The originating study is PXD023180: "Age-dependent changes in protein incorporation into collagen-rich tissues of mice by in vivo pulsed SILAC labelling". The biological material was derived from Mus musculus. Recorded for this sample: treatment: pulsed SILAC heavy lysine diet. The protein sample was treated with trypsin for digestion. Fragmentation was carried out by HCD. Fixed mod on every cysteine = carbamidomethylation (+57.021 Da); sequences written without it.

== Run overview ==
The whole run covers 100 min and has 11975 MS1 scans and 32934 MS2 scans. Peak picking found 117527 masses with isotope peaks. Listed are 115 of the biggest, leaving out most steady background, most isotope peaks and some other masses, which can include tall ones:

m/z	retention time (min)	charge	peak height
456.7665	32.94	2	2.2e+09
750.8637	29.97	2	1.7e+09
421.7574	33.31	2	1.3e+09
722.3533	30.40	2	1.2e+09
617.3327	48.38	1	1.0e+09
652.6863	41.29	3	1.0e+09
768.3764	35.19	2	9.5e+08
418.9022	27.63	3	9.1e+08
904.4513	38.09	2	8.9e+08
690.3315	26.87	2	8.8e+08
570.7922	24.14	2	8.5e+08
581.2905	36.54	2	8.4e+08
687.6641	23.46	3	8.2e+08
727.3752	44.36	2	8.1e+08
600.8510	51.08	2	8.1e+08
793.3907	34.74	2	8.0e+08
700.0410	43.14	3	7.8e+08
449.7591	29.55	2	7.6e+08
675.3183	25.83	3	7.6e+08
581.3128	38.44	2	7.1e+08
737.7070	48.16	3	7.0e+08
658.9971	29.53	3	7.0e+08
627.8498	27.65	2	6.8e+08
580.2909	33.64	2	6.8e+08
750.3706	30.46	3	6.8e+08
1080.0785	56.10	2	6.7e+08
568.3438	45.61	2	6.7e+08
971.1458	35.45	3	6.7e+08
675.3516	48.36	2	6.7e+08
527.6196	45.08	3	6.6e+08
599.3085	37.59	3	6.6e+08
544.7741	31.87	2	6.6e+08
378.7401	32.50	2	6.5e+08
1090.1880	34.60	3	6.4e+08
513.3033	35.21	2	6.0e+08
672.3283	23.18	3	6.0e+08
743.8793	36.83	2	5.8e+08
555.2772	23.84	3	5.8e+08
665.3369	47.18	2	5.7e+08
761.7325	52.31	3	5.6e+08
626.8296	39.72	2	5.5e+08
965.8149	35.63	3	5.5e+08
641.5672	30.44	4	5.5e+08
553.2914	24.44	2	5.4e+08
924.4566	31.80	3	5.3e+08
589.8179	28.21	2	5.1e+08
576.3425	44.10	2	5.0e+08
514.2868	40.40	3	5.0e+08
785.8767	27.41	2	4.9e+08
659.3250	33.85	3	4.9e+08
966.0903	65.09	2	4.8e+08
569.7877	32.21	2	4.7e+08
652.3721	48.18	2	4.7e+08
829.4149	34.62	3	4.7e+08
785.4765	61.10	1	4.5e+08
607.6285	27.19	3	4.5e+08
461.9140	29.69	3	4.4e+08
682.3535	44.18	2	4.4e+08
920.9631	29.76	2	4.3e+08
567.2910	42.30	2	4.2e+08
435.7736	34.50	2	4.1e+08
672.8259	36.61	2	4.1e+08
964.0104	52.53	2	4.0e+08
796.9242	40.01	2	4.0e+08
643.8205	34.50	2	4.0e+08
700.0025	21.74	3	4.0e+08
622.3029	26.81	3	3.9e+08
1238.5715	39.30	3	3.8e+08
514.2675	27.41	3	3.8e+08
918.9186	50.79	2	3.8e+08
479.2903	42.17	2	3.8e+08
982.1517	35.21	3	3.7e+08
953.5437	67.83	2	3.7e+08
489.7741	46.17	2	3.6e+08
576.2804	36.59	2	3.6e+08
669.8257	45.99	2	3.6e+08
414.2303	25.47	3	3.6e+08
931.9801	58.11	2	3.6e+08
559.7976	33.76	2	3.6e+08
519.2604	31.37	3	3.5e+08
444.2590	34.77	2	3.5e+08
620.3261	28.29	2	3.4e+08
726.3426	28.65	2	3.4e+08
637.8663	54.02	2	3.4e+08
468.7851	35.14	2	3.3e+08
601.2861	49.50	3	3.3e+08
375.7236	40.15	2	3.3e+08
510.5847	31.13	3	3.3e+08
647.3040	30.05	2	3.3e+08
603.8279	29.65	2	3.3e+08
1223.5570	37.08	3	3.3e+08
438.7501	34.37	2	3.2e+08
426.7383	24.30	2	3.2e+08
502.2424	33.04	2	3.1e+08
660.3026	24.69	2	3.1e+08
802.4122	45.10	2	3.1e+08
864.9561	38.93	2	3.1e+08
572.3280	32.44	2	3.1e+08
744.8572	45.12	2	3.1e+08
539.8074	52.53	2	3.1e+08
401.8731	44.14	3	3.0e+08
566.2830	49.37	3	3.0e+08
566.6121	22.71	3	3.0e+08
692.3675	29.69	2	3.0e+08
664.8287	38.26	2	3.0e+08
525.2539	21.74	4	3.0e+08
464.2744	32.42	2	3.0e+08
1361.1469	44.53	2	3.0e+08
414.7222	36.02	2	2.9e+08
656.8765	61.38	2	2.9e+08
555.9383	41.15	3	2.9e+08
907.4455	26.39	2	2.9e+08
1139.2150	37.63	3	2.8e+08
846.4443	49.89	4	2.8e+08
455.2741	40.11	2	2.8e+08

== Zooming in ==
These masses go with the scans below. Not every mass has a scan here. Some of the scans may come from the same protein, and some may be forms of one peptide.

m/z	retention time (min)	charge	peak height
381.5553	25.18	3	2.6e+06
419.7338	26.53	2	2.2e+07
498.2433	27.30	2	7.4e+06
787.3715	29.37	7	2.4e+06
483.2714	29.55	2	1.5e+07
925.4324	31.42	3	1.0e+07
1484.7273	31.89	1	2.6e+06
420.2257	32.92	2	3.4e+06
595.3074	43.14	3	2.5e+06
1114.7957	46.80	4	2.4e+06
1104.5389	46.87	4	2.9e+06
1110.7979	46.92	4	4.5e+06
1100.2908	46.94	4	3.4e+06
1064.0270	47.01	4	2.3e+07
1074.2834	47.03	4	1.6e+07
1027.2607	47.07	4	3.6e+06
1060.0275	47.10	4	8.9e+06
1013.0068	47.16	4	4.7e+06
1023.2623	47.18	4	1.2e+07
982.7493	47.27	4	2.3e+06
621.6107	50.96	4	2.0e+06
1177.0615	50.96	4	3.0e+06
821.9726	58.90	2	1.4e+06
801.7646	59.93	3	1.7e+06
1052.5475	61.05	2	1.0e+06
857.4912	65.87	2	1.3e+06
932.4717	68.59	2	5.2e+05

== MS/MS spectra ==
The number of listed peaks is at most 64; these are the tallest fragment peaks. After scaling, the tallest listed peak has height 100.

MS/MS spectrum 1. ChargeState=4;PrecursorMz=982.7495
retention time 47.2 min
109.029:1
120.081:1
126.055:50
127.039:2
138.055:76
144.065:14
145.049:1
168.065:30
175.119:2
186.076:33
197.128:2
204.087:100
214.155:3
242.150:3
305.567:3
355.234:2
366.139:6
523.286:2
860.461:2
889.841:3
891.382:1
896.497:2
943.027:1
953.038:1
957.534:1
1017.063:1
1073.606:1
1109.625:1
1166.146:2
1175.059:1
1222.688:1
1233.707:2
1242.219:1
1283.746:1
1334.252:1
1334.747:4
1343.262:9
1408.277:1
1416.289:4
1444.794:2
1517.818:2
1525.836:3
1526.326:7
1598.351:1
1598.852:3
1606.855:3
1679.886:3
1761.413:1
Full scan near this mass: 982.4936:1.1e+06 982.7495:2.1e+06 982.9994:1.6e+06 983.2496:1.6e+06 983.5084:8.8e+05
Peptide call: none found

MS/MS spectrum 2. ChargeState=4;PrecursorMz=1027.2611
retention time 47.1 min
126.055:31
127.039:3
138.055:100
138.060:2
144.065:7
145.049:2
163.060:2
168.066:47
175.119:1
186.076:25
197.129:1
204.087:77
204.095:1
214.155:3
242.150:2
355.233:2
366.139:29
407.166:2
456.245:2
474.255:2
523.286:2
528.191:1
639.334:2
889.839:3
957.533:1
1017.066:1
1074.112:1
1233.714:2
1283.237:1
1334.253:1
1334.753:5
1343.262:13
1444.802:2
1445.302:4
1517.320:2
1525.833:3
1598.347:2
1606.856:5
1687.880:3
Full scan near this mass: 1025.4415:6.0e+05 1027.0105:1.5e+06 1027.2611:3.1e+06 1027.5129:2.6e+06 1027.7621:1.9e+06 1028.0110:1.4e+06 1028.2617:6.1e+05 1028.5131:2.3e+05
Peptide call: not identified

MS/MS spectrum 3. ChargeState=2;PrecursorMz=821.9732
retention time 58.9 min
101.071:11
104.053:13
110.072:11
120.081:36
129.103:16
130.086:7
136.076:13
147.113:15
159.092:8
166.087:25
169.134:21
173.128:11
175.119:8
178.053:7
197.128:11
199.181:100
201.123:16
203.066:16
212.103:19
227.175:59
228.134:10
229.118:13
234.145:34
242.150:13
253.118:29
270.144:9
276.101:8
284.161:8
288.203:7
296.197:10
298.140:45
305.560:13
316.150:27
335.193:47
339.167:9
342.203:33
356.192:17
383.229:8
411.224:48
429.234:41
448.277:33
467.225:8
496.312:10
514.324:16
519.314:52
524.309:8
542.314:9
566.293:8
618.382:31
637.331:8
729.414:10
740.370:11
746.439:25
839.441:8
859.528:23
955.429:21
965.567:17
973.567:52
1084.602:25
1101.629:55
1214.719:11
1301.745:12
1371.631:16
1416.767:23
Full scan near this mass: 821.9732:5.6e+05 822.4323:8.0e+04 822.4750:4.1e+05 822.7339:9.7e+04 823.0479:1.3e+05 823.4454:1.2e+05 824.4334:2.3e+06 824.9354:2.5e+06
Peptide call: LLDSIQNLQVALTSK
How sure: very high
From: Collagen alpha-3(VI) chain (Col6a3, E9PWQ3)
Assigned peaks:
101.071  imm. Q
129.103  y1-H2O
130.086  y1-NH3
147.113  y1
173.128  internal SI-CO
199.181  a2
201.123  internal SI
203.066  internal DS
227.175  b2
228.134  internal NL
229.118  internal LD
234.145  y2
242.150  internal IQ
298.140  internal LDS-H2O
316.150  internal LDS
335.193  y3
342.203  b3
356.192  internal IQN
411.224  b4-H2O
429.234  b4
448.277  y4
514.324  a5
519.314  y5
524.309  b5-H2O
542.314  b5
618.382  y6
729.414  y7-NH3
746.439  y7
859.528  y8
973.567  y9
1084.602  y10-NH3
1101.629  y10
1214.719  y11
1301.745  y12
1416.767  y13

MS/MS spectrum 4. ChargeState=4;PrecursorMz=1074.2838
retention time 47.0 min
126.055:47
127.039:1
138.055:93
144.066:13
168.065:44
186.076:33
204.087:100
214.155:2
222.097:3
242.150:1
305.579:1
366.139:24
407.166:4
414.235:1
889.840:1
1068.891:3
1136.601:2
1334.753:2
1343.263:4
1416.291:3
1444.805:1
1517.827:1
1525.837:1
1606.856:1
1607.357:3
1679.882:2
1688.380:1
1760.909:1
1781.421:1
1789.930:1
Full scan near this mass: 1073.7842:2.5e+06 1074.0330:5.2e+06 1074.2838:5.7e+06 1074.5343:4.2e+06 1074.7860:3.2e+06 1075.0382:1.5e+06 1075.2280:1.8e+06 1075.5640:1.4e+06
Peptide call: no reliable match

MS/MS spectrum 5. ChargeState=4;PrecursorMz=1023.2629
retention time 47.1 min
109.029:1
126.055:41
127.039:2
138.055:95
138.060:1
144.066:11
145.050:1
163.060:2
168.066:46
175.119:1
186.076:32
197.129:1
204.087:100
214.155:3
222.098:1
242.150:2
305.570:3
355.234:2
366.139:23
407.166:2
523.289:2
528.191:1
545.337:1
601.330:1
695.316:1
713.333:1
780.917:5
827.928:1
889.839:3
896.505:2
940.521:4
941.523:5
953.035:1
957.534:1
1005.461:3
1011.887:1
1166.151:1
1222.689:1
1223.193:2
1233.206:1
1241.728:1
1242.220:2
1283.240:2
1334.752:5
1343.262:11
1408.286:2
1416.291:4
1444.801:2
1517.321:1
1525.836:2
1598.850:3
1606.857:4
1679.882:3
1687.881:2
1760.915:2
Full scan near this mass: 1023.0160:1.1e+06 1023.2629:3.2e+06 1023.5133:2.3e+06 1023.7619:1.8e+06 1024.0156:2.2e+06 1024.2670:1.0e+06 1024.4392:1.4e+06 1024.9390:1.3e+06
Peptide call: unassigned

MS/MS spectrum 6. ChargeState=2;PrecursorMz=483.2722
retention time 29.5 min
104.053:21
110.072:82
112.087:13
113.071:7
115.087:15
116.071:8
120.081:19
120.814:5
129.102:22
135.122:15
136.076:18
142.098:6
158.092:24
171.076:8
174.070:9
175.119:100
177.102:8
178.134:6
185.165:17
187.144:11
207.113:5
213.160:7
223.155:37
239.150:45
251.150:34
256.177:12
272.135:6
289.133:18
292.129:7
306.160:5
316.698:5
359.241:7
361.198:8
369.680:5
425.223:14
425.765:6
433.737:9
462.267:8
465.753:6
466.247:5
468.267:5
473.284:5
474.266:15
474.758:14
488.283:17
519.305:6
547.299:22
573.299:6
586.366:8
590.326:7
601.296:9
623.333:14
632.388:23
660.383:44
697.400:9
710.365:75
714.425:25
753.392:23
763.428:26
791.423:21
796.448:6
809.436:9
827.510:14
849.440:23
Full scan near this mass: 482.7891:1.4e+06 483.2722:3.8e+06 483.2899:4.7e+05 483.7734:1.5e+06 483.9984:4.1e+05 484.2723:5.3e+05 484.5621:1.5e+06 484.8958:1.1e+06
Peptide call: VRSGFLMR
How sure: very high
From: Collagen alpha-3(VI) chain (Col6a3, E9PWQ3)
Assigned peaks:
104.053  imm. M
112.087  imm. R-NH3
120.081  imm. F
158.092  y1-NH3
175.119  y1
239.150  b2-NH3
256.177  b2
289.133  y2-NH3
292.129  internal SGF
306.160  y2
425.223  y7-NH3²⁺
433.737  y7²⁺
474.266  parent-H2O²⁺
474.758  parent-NH3²⁺
519.305  a5
547.299  b5
623.333  y5
632.388  a6
660.383  b6
710.365  y6
763.428  a7
791.423  b7
849.440  y7-NH3

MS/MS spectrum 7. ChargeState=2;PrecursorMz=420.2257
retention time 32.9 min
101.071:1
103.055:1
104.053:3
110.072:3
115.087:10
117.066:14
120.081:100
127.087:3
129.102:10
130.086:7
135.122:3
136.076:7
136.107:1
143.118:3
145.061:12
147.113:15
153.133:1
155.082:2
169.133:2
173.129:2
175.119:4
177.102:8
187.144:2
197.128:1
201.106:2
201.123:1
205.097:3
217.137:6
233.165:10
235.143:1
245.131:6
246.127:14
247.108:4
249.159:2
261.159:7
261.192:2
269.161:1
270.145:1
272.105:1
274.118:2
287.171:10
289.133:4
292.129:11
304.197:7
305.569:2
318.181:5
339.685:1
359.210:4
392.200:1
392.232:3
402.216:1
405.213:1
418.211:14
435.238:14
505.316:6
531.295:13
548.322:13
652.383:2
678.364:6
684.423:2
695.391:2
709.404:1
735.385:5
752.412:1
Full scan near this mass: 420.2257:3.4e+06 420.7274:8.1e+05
Peptide call: SGFLMR[Deamidated]K
How sure: high
From: Collagen alpha-3(VI) chain (Col6a3, E9PWQ3)
Assigned peaks:
104.053  imm. M
117.066  a2
120.081  imm. F
129.102  y1-H2O
130.086  y1-NH3
145.061  b2
147.113  y1
177.102  internal GF-CO
205.097  internal GF
217.137  internal LM-CO
233.165  internal FL-CO
245.131  internal LM
261.159  internal FL
274.118  b3-H2O
287.171  y2-NH3
289.133  internal MR[Deamidated]
292.129  b3
304.197  y2
318.181  internal GFL
339.685  y5-NH3²⁺
392.200  internal FLM
402.216  internal LMR[Deamidated]
405.213  b4
418.211  y3-NH3
435.238  y3
531.295  y4-NH3
548.322  y4
678.364  y5-NH3
695.391  y5
735.385  y6-NH3
752.412  y6

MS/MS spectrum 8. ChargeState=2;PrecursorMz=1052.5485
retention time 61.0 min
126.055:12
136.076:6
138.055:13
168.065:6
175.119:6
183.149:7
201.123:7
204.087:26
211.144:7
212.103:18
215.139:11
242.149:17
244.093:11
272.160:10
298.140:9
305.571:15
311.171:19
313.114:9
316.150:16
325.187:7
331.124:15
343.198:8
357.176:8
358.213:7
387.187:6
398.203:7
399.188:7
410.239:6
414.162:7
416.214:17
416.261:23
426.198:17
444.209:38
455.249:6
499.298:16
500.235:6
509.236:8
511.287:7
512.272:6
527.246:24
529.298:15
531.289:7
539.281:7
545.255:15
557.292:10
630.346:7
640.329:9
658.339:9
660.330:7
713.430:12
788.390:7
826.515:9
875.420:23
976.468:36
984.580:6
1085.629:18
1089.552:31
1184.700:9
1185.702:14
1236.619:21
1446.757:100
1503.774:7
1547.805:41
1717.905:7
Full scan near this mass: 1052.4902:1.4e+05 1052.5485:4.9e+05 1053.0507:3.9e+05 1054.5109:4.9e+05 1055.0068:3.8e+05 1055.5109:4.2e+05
Peptide call: LSDAGITPLFLTSQEDRQL
How sure: very high
From: Collagen alpha-3(VI) chain (Col6a3, E9PWQ3)
Assigned peaks:
183.149  internal PL-CO
201.123  b2
211.144  internal PL
215.139  internal IT
242.149  y2-H2O
244.093  internal DAG
272.160  internal GIT
298.140  b3-H2O
316.150  b3
331.124  internal SDAG
343.198  internal AGIT
357.176  internal DAGI
358.213  internal PLF
387.187  b4
416.214  a5
416.261  y3
426.198  b5-H2O
444.209  b5
529.298  a6
531.289  y4
539.281  b6-H2O
557.292  b6
630.346  a7
640.329  b7-H2O
658.339  b7
660.330  y5
788.390  y6
875.420  y7
976.468  y8
1089.552  y9
1236.619  y10
1446.757  y12
1547.805  y13
1717.905  y15

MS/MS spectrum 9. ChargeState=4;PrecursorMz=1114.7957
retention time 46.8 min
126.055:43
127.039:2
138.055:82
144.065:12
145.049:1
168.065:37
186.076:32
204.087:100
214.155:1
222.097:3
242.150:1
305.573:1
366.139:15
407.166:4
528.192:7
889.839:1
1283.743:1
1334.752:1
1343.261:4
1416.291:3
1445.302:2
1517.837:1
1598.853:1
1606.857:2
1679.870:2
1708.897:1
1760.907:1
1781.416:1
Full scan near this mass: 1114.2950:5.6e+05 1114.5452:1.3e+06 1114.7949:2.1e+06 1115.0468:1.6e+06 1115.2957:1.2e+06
Peptide call: none found

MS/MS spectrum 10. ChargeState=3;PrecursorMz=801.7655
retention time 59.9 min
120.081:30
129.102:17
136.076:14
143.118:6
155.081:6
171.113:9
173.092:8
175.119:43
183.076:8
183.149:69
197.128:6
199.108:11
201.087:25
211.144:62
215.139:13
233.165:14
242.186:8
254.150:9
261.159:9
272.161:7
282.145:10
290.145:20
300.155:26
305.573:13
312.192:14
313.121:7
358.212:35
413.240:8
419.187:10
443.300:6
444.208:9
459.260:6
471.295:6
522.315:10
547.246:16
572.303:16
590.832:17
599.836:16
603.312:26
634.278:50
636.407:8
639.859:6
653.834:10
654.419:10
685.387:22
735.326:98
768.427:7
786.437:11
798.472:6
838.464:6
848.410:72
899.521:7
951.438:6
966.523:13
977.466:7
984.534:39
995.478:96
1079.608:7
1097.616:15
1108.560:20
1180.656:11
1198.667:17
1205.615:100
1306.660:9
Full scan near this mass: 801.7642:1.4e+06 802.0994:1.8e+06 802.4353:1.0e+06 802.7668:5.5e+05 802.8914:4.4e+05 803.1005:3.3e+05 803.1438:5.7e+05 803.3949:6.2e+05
Peptide call: EAVLKLSDAGITPLFLTSQEDR
How sure: very high
From: Collagen alpha-3(VI) chain (Col6a3, E9PWQ3)
Assigned peaks:
120.081  imm. F
143.118  internal AV-CO
171.113  internal AV
173.092  a2
175.119  y1
183.076  b2-H2O
183.149  internal PL-CO
197.128  internal IT-H2O
199.108  internal TP
201.087  b2
211.144  internal PL
215.139  internal IT
233.165  internal LF-CO
242.186  internal LK
261.159  internal LF
272.161  a3
282.145  b3-H2O
290.145  y2
300.155  b3
312.192  internal ITP
358.212  internal PLF
413.240  b4
419.187  y3
459.260  internal TPLF
471.295  internal PLFL
547.246  y4
590.832  b12-H2O²⁺
599.836  b12²⁺
603.312  y10²⁺
634.278  y5
636.407  b6-H2O
653.834  y11²⁺
654.419  b6
735.326  y6
838.464  b8-H2O
848.410  y7
966.523  b10-H2O
977.466  y8-H2O
984.534  b10
995.478  y8
1079.608  b11-H2O
1097.616  b11
1108.560  y9
1180.656  b12-H2O
1198.667  b12
1205.615  y10
1306.660  y11

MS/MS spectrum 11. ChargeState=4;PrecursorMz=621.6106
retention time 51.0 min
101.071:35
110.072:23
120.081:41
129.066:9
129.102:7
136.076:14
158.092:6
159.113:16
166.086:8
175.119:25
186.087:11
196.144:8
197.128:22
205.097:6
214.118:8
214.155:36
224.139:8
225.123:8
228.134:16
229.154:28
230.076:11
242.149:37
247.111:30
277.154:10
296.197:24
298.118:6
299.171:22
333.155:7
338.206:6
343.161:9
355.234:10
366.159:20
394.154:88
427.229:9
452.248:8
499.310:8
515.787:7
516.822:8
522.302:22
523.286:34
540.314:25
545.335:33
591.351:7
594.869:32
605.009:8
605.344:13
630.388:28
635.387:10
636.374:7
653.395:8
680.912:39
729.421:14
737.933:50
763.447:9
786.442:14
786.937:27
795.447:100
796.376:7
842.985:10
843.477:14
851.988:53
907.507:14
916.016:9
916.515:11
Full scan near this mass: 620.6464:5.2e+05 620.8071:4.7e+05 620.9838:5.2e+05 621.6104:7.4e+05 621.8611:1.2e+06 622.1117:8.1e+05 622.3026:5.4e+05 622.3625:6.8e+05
Peptide call: QLINALQIN[Deamidated]NTAVGHALVLPARR
How sure: high
From: Collagen alpha-3(VI) chain (Col6a3, E9PWQ3)
Assigned peaks:
101.071  a1
110.072  imm. H
158.092  y1-NH3
175.119  y1
186.087  internal NA
214.155  a2
224.139  b2-H2O
225.123  b2-NH3
228.134  internal IN
230.076  internal N[Deamidated]N
242.149  b2
299.171  internal INA
338.206  b3-NH3
343.161  internal IN[Deamidated]N
355.234  b3
427.229  internal NALQ
452.248  b4-NH3
499.310  y4
516.822  y9²⁺
522.302  b5-H2O
523.286  b5-NH3
540.314  b5
545.335  y10²⁺
594.869  y11²⁺
630.388  y12²⁺
635.387  b6-H2O
636.374  b6-NH3
653.395  b6
680.912  y13²⁺
729.421  y14-NH3²⁺
737.933  y14²⁺
763.447  b7-H2O
786.442  y15-H2O²⁺
786.937  y15-NH3²⁺
795.447  y15²⁺
842.985  y16-H2O²⁺
843.477  y16-NH3²⁺
851.988  y16²⁺
907.507  y17-NH3²⁺
916.016  y17²⁺
916.515  y17²⁺ 13C

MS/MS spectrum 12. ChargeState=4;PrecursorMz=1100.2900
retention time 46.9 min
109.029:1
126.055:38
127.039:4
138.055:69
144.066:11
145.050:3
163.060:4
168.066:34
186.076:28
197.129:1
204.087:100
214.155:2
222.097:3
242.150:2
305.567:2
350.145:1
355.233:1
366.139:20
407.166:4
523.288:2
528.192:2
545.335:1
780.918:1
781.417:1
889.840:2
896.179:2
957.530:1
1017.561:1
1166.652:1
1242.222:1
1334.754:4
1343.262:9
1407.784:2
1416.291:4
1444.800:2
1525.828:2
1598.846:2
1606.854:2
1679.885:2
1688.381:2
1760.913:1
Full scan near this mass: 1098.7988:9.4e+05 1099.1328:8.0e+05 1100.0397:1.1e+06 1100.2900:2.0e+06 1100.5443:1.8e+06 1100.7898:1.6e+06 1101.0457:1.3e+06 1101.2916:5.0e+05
Peptide call: no confident match

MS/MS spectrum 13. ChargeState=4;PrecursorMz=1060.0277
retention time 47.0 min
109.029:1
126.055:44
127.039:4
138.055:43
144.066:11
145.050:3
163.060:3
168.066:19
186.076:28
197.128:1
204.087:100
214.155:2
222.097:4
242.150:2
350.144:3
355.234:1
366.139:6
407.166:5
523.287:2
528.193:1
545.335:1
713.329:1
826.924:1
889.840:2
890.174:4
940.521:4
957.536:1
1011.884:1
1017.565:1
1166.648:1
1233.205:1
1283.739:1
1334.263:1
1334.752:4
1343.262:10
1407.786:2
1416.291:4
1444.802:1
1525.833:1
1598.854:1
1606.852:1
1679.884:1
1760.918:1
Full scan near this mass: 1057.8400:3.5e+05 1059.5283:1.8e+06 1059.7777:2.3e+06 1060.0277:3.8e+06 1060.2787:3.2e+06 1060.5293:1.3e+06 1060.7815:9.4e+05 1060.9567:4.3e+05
Peptide call: unknown

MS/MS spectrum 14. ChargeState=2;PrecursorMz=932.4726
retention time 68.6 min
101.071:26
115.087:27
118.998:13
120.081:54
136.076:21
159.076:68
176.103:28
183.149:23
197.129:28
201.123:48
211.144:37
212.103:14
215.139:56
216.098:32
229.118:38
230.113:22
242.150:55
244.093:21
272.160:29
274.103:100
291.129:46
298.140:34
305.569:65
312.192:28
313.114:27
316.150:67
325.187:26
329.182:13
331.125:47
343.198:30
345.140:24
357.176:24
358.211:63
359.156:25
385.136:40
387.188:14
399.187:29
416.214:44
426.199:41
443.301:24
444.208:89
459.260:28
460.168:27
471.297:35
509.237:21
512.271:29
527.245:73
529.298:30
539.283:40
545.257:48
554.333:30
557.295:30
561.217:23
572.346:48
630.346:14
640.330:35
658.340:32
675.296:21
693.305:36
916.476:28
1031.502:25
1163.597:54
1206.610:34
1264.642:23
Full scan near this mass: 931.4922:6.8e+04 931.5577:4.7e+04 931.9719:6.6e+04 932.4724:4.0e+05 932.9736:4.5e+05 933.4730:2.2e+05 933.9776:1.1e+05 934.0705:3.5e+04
Compared with scan 8, the neutral mass is about 240.15 Da lighter. Recurring here: that scan's b2, b3, b4, b5, b6 and b7. Moved by the same mass: scan 8's y3 to 176.103 (y1 here), y4 to 291.129 (y2 here), y12 to 1206.610 (y10 here).
Peptide call: LSDAGITPLFLTSQEDR[Deamidated]
How sure: high
From: Collagen alpha-3(VI) chain (Col6a3, E9PWQ3)
Assigned peaks:
101.071  imm. Q
120.081  imm. F
159.076  y1-NH3
176.103  y1
201.123  b2
242.150  internal AGI
244.093  internal DAG
272.160  internal GIT
274.103  y2-NH3
291.129  y2
298.140  b3-H2O
312.192  internal ITP
316.150  b3
331.125  internal SDAG
343.198  internal AGIT
345.140  internal SQE
357.176  internal DAGI
358.211  internal PLF
387.188  b4
416.214  a5
426.199  b5-H2O
444.208  b5
459.260  internal TPLF
460.168  internal SQED
471.297  internal PLFL
529.298  a6
539.283  b6-H2O
557.295  b6
572.346  internal PLFLT
630.346  a7
640.330  b7-H2O
658.340  b7
1206.610  y10

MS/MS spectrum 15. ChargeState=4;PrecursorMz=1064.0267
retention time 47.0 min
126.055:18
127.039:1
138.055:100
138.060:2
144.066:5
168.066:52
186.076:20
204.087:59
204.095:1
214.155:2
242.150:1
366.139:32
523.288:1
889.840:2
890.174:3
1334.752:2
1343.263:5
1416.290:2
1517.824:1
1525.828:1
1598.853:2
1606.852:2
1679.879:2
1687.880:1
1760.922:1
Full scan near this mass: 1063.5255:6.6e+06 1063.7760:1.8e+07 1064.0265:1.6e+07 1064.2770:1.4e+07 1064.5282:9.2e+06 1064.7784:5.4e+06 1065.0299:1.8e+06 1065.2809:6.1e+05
Peptide call: unknown

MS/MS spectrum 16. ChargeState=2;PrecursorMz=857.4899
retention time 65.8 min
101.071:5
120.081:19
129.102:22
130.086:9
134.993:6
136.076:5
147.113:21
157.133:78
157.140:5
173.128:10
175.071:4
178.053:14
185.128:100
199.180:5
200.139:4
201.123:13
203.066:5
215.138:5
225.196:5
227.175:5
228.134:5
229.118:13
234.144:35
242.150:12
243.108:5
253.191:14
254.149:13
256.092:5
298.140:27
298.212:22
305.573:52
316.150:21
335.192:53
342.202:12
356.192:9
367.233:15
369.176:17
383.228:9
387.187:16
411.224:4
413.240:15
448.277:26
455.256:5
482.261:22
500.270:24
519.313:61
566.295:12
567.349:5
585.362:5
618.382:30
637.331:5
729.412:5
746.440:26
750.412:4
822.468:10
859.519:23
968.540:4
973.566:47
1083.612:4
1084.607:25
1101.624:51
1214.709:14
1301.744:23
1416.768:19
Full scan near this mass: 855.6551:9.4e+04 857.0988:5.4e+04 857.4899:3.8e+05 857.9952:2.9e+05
Relative to scan 3, this peptide measures about 71.03 Da heavier. The peaks in common include scan 3's y6, y7, y8, y9, y10, y11, y12 and y13. Moved by the same mass: that scan's b2 to 298.212 (b3 here), b3 to 413.240 (b4 here), b4 to 500.270 (b5 here).
Peptide call: ALLDSIQNLQVALTSK
How sure: very high
From: Collagen alpha-3(VI) chain (Col6a3, E9PWQ3)
Assigned peaks:
101.071  imm. Q
129.102  y1-H2O
130.086  y1-NH3
147.113  y1
157.133  a2
173.128  internal SI-CO
175.071  internal DS-CO
185.128  b2
199.180  internal LL-CO
200.139  internal NL-CO
201.123  internal SI
203.066  internal DS
215.138  internal LT
227.175  internal LL
228.134  internal NL
229.118  internal LD
234.144  y2
242.150  internal IQ
243.108  internal QN
298.140  internal LDS-H2O
298.212  b3
316.150  internal LDS
335.192  y3
342.202  internal LLD
356.192  internal IQN
413.240  b4
448.277  y4
482.261  b5-H2O
500.270  b5
519.313  y5
618.382  y6
729.412  y7-NH3
746.440  y7
859.519  y8
968.540  b9
973.566  y9
1083.612  y10-H2O
1084.607  y10-NH3
1101.624  y10
1214.709  y11
1301.744  y12
1416.768  y13

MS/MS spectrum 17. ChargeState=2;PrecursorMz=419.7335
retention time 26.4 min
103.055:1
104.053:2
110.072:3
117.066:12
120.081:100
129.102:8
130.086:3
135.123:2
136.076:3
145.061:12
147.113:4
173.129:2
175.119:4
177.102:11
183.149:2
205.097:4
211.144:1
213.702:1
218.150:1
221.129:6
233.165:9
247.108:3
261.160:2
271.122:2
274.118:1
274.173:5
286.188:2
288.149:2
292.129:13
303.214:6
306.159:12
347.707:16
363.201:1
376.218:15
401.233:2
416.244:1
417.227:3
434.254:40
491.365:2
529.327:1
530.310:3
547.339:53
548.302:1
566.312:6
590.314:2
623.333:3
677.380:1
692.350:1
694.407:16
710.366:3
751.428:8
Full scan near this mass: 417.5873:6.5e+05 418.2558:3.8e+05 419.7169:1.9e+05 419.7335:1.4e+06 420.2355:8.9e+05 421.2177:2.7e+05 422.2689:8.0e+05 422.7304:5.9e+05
Compared with scan 7, this peptide measures about 0.98 Da lighter. Recurring here: scan 7's b2, b3 and y1. Moved by the same mass: scan 7's y2 to 303.214, y3 to 434.254, y4 to 547.339, y5 to 694.407, y6 to 751.428.
Peptide call: SGFLMRK
How sure: very high
From: Collagen alpha-3(VI) chain (Col6a3, E9PWQ3)
Assigned peaks:
104.053  imm. M
117.066  a2
120.081  imm. F
129.102  y1-H2O
130.086  y1-NH3
145.061  b2
147.113  y1
177.102  internal GF-CO
205.097  internal GF
233.165  internal FL-CO
261.160  internal FL
274.118  b3-H2O
274.173  y4²⁺
286.188  y2-NH3
288.149  internal MR
292.129  b3
303.214  y2
347.707  y5²⁺
376.218  y6²⁺
401.233  internal LMR
416.244  y3-H2O
417.227  y3-NH3
434.254  y3
529.327  y4-H2O
530.310  y4-NH3
547.339  y4
548.302  internal FLMR
677.380  y5-NH3
692.350  b6
694.407  y5
751.428  y6

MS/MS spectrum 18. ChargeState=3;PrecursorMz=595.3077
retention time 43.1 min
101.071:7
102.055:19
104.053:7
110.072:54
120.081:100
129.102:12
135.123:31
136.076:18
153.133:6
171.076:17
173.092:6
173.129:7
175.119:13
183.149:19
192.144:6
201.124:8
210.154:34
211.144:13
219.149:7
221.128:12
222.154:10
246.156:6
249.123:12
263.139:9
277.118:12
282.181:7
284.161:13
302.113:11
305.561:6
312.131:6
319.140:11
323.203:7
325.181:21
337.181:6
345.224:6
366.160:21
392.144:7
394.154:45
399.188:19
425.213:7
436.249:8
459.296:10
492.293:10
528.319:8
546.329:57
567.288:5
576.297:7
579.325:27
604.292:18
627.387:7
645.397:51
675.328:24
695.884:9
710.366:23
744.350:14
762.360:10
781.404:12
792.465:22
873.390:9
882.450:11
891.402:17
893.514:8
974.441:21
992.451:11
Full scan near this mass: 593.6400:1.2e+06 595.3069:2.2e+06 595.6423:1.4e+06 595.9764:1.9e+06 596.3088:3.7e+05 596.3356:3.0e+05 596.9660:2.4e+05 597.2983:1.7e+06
Peptide call: TSKQQSLETAMSFVAR
How sure: very high
From: Collagen alpha-3(VI) chain (Col6a3, E9PWQ3)
Assigned peaks:
101.071  imm. Q
102.055  imm. E
104.053  imm. M
120.081  imm. F
171.076  b2-H2O
175.119  y1
246.156  y2
345.224  y3
492.293  y4
579.325  y5
710.366  y6
781.404  y7
882.450  y8

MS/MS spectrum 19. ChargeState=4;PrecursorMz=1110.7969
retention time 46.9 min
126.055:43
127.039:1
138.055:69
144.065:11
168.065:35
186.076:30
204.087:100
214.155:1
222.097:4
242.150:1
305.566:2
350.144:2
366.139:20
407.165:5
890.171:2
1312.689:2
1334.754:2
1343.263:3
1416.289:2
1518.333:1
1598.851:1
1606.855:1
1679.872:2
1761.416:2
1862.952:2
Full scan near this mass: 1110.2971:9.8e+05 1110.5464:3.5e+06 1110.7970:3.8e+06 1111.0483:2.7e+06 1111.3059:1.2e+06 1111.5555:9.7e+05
Peptide call: none found

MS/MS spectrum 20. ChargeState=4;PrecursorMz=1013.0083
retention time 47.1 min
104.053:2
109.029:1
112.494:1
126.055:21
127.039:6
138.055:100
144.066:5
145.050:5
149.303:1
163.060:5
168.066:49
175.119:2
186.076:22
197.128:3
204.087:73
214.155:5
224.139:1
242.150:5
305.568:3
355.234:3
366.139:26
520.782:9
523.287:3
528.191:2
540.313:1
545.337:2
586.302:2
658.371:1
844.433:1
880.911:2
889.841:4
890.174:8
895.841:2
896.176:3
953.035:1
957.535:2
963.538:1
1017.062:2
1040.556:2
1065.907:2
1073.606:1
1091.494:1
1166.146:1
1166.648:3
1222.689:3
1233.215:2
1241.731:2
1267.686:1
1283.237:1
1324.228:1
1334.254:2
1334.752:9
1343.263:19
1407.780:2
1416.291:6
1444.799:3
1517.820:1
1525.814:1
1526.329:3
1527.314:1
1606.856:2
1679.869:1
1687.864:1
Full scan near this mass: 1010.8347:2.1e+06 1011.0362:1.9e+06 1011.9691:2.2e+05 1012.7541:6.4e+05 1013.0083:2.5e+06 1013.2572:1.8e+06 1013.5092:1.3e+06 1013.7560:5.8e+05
Peptide call: QLINALQIN[Glycan:HexNAc3Hex5Fuc1]NTAVGHALVLPARR via the M+1 peak
How sure: high
From: Collagen alpha-3(VI) chain (Col6a3, E9PWQ3)
Assigned peaks:
138.055  ox HexNAc fragment
144.066  ox HexNAc fragment
168.066  ox HexNAc-2H2O
175.119  y1
186.076  ox HexNAc-H2O
204.087  ox HexNAc
214.155  a2
224.139  b2-H2O
242.150  b2
355.234  b3
366.139  ox HexHexNAc
523.287  b5-NH3
528.191  ox Hex2HexNAc
540.313  b5
545.337  y10²⁺
895.841  Y1³⁺
896.176  Y1³⁺ 13C
1241.731  Y0²⁺
1343.263  Y1²⁺
1416.291  Y1+Fuc²⁺
1444.799  Y2²⁺
1517.820  Y2+Fuc²⁺
1525.814  Y3²⁺
1606.856  Y4²⁺

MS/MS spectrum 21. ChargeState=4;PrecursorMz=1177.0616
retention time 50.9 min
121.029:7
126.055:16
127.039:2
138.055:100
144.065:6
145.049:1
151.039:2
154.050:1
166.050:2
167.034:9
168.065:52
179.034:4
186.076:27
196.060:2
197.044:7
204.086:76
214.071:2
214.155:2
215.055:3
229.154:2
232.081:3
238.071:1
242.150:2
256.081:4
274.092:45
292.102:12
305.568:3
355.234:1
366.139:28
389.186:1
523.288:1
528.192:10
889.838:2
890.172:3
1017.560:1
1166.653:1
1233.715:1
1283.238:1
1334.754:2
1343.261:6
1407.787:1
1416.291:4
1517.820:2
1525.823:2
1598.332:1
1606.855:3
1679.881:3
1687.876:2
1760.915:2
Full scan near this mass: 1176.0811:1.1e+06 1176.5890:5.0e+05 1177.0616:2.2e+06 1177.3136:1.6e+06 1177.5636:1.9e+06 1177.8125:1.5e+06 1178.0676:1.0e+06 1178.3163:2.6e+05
Peptide call: not identified

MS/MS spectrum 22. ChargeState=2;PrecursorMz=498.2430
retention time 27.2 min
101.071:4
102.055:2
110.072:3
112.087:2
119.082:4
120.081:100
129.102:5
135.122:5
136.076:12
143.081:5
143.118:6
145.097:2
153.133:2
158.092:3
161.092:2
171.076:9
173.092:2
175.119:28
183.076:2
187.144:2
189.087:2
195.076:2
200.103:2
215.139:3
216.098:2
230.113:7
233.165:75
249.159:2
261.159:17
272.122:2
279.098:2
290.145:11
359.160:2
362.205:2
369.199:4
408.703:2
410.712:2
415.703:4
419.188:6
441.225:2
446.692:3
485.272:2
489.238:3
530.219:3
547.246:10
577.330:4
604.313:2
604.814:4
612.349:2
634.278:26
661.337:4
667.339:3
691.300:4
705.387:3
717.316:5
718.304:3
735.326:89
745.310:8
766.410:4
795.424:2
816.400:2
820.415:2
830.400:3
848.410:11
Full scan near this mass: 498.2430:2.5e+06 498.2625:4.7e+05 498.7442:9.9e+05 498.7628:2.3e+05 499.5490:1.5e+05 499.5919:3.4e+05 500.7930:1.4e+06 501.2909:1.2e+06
Compared with scan 10, this peptide measures about 1407.80 Da lighter. Shared peaks include scan 10's y1, y2, y3, y4, y5, y6 and y7.
Peptide call: FLTSQEDR
How sure: very high
From: Collagen alpha-3(VI) chain (Col6a3, E9PWQ3)
Assigned peaks:
101.071  imm. Q
102.055  imm. E
112.087  imm. R-NH3
120.081  imm. F
158.092  y1-NH3
161.092  internal TS-CO
171.076  internal TS-H2O
175.119  y1
187.144  internal LT-CO
189.087  internal TS
215.139  internal LT
216.098  internal SQ
233.165  a2
261.159  b2
290.145  y2
359.160  y6-H2O²⁺
362.205  b3
415.703  y7-H2O²⁺
419.188  y3
489.238  parent-H2O²⁺
530.219  y4-NH3
547.246  y4
634.278  y5
717.316  y6-H2O
718.304  y6-NH3
735.326  y6
830.400  y7-H2O
848.410  y7

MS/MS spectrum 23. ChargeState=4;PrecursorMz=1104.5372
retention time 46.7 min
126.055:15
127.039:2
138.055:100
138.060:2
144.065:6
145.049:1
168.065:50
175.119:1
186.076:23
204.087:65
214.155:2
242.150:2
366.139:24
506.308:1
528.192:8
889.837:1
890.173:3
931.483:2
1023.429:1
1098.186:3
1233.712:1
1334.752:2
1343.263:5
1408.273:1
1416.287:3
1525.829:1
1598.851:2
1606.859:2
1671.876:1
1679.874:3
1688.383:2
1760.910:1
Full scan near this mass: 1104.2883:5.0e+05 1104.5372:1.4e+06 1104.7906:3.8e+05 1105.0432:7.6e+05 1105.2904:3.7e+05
Peptide call: unassigned

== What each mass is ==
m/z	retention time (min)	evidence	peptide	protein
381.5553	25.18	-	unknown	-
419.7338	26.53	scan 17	SGFLMRK	Col6a3
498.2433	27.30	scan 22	FLTSQEDR	Col6a3
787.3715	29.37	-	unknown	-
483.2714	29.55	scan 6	VRSGFLMR	Col6a3
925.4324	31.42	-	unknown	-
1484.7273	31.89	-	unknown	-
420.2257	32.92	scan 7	SGFLMR[Deamidated]K	Col6a3
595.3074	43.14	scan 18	TSKQQSLETAMSFVAR	Col6a3
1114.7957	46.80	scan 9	unknown	-
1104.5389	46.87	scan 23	unknown	-
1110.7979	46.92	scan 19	unknown	-
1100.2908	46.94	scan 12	unknown	-
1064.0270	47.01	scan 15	unknown	-
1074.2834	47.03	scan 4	unknown	-
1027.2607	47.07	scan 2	unknown	-
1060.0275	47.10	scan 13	unknown	-
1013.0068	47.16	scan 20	QLINALQIN[Glycan:HexNAc3Hex5Fuc1]NTAVGHALVLPARR via the M+1 peak	Col6a3
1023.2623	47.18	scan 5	unknown	-
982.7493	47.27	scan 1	unknown	-
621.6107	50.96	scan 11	QLINALQIN[Deamidated]NTAVGHALVLPARR	Col6a3
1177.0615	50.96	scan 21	unknown	-
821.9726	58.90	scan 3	LLDSIQNLQVALTSK	Col6a3
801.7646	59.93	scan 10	EAVLKLSDAGITPLFLTSQEDR	Col6a3
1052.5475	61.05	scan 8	LSDAGITPLFLTSQEDRQL	Col6a3
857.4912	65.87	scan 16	ALLDSIQNLQVALTSK	Col6a3
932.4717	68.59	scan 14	LSDAGITPLFLTSQEDR[Deamidated]	Col6a3

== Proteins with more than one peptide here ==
- Scans 3, 6, 7, 8, 10, 11, 14, 16, 17, 18, 20 and 22: 10 peptides of Collagen alpha-3(VI) chain (Col6a3, E9PWQ3). These scans cover residues 2465-2493, 2499-2507 and 2525-2569 of its 3284 residues.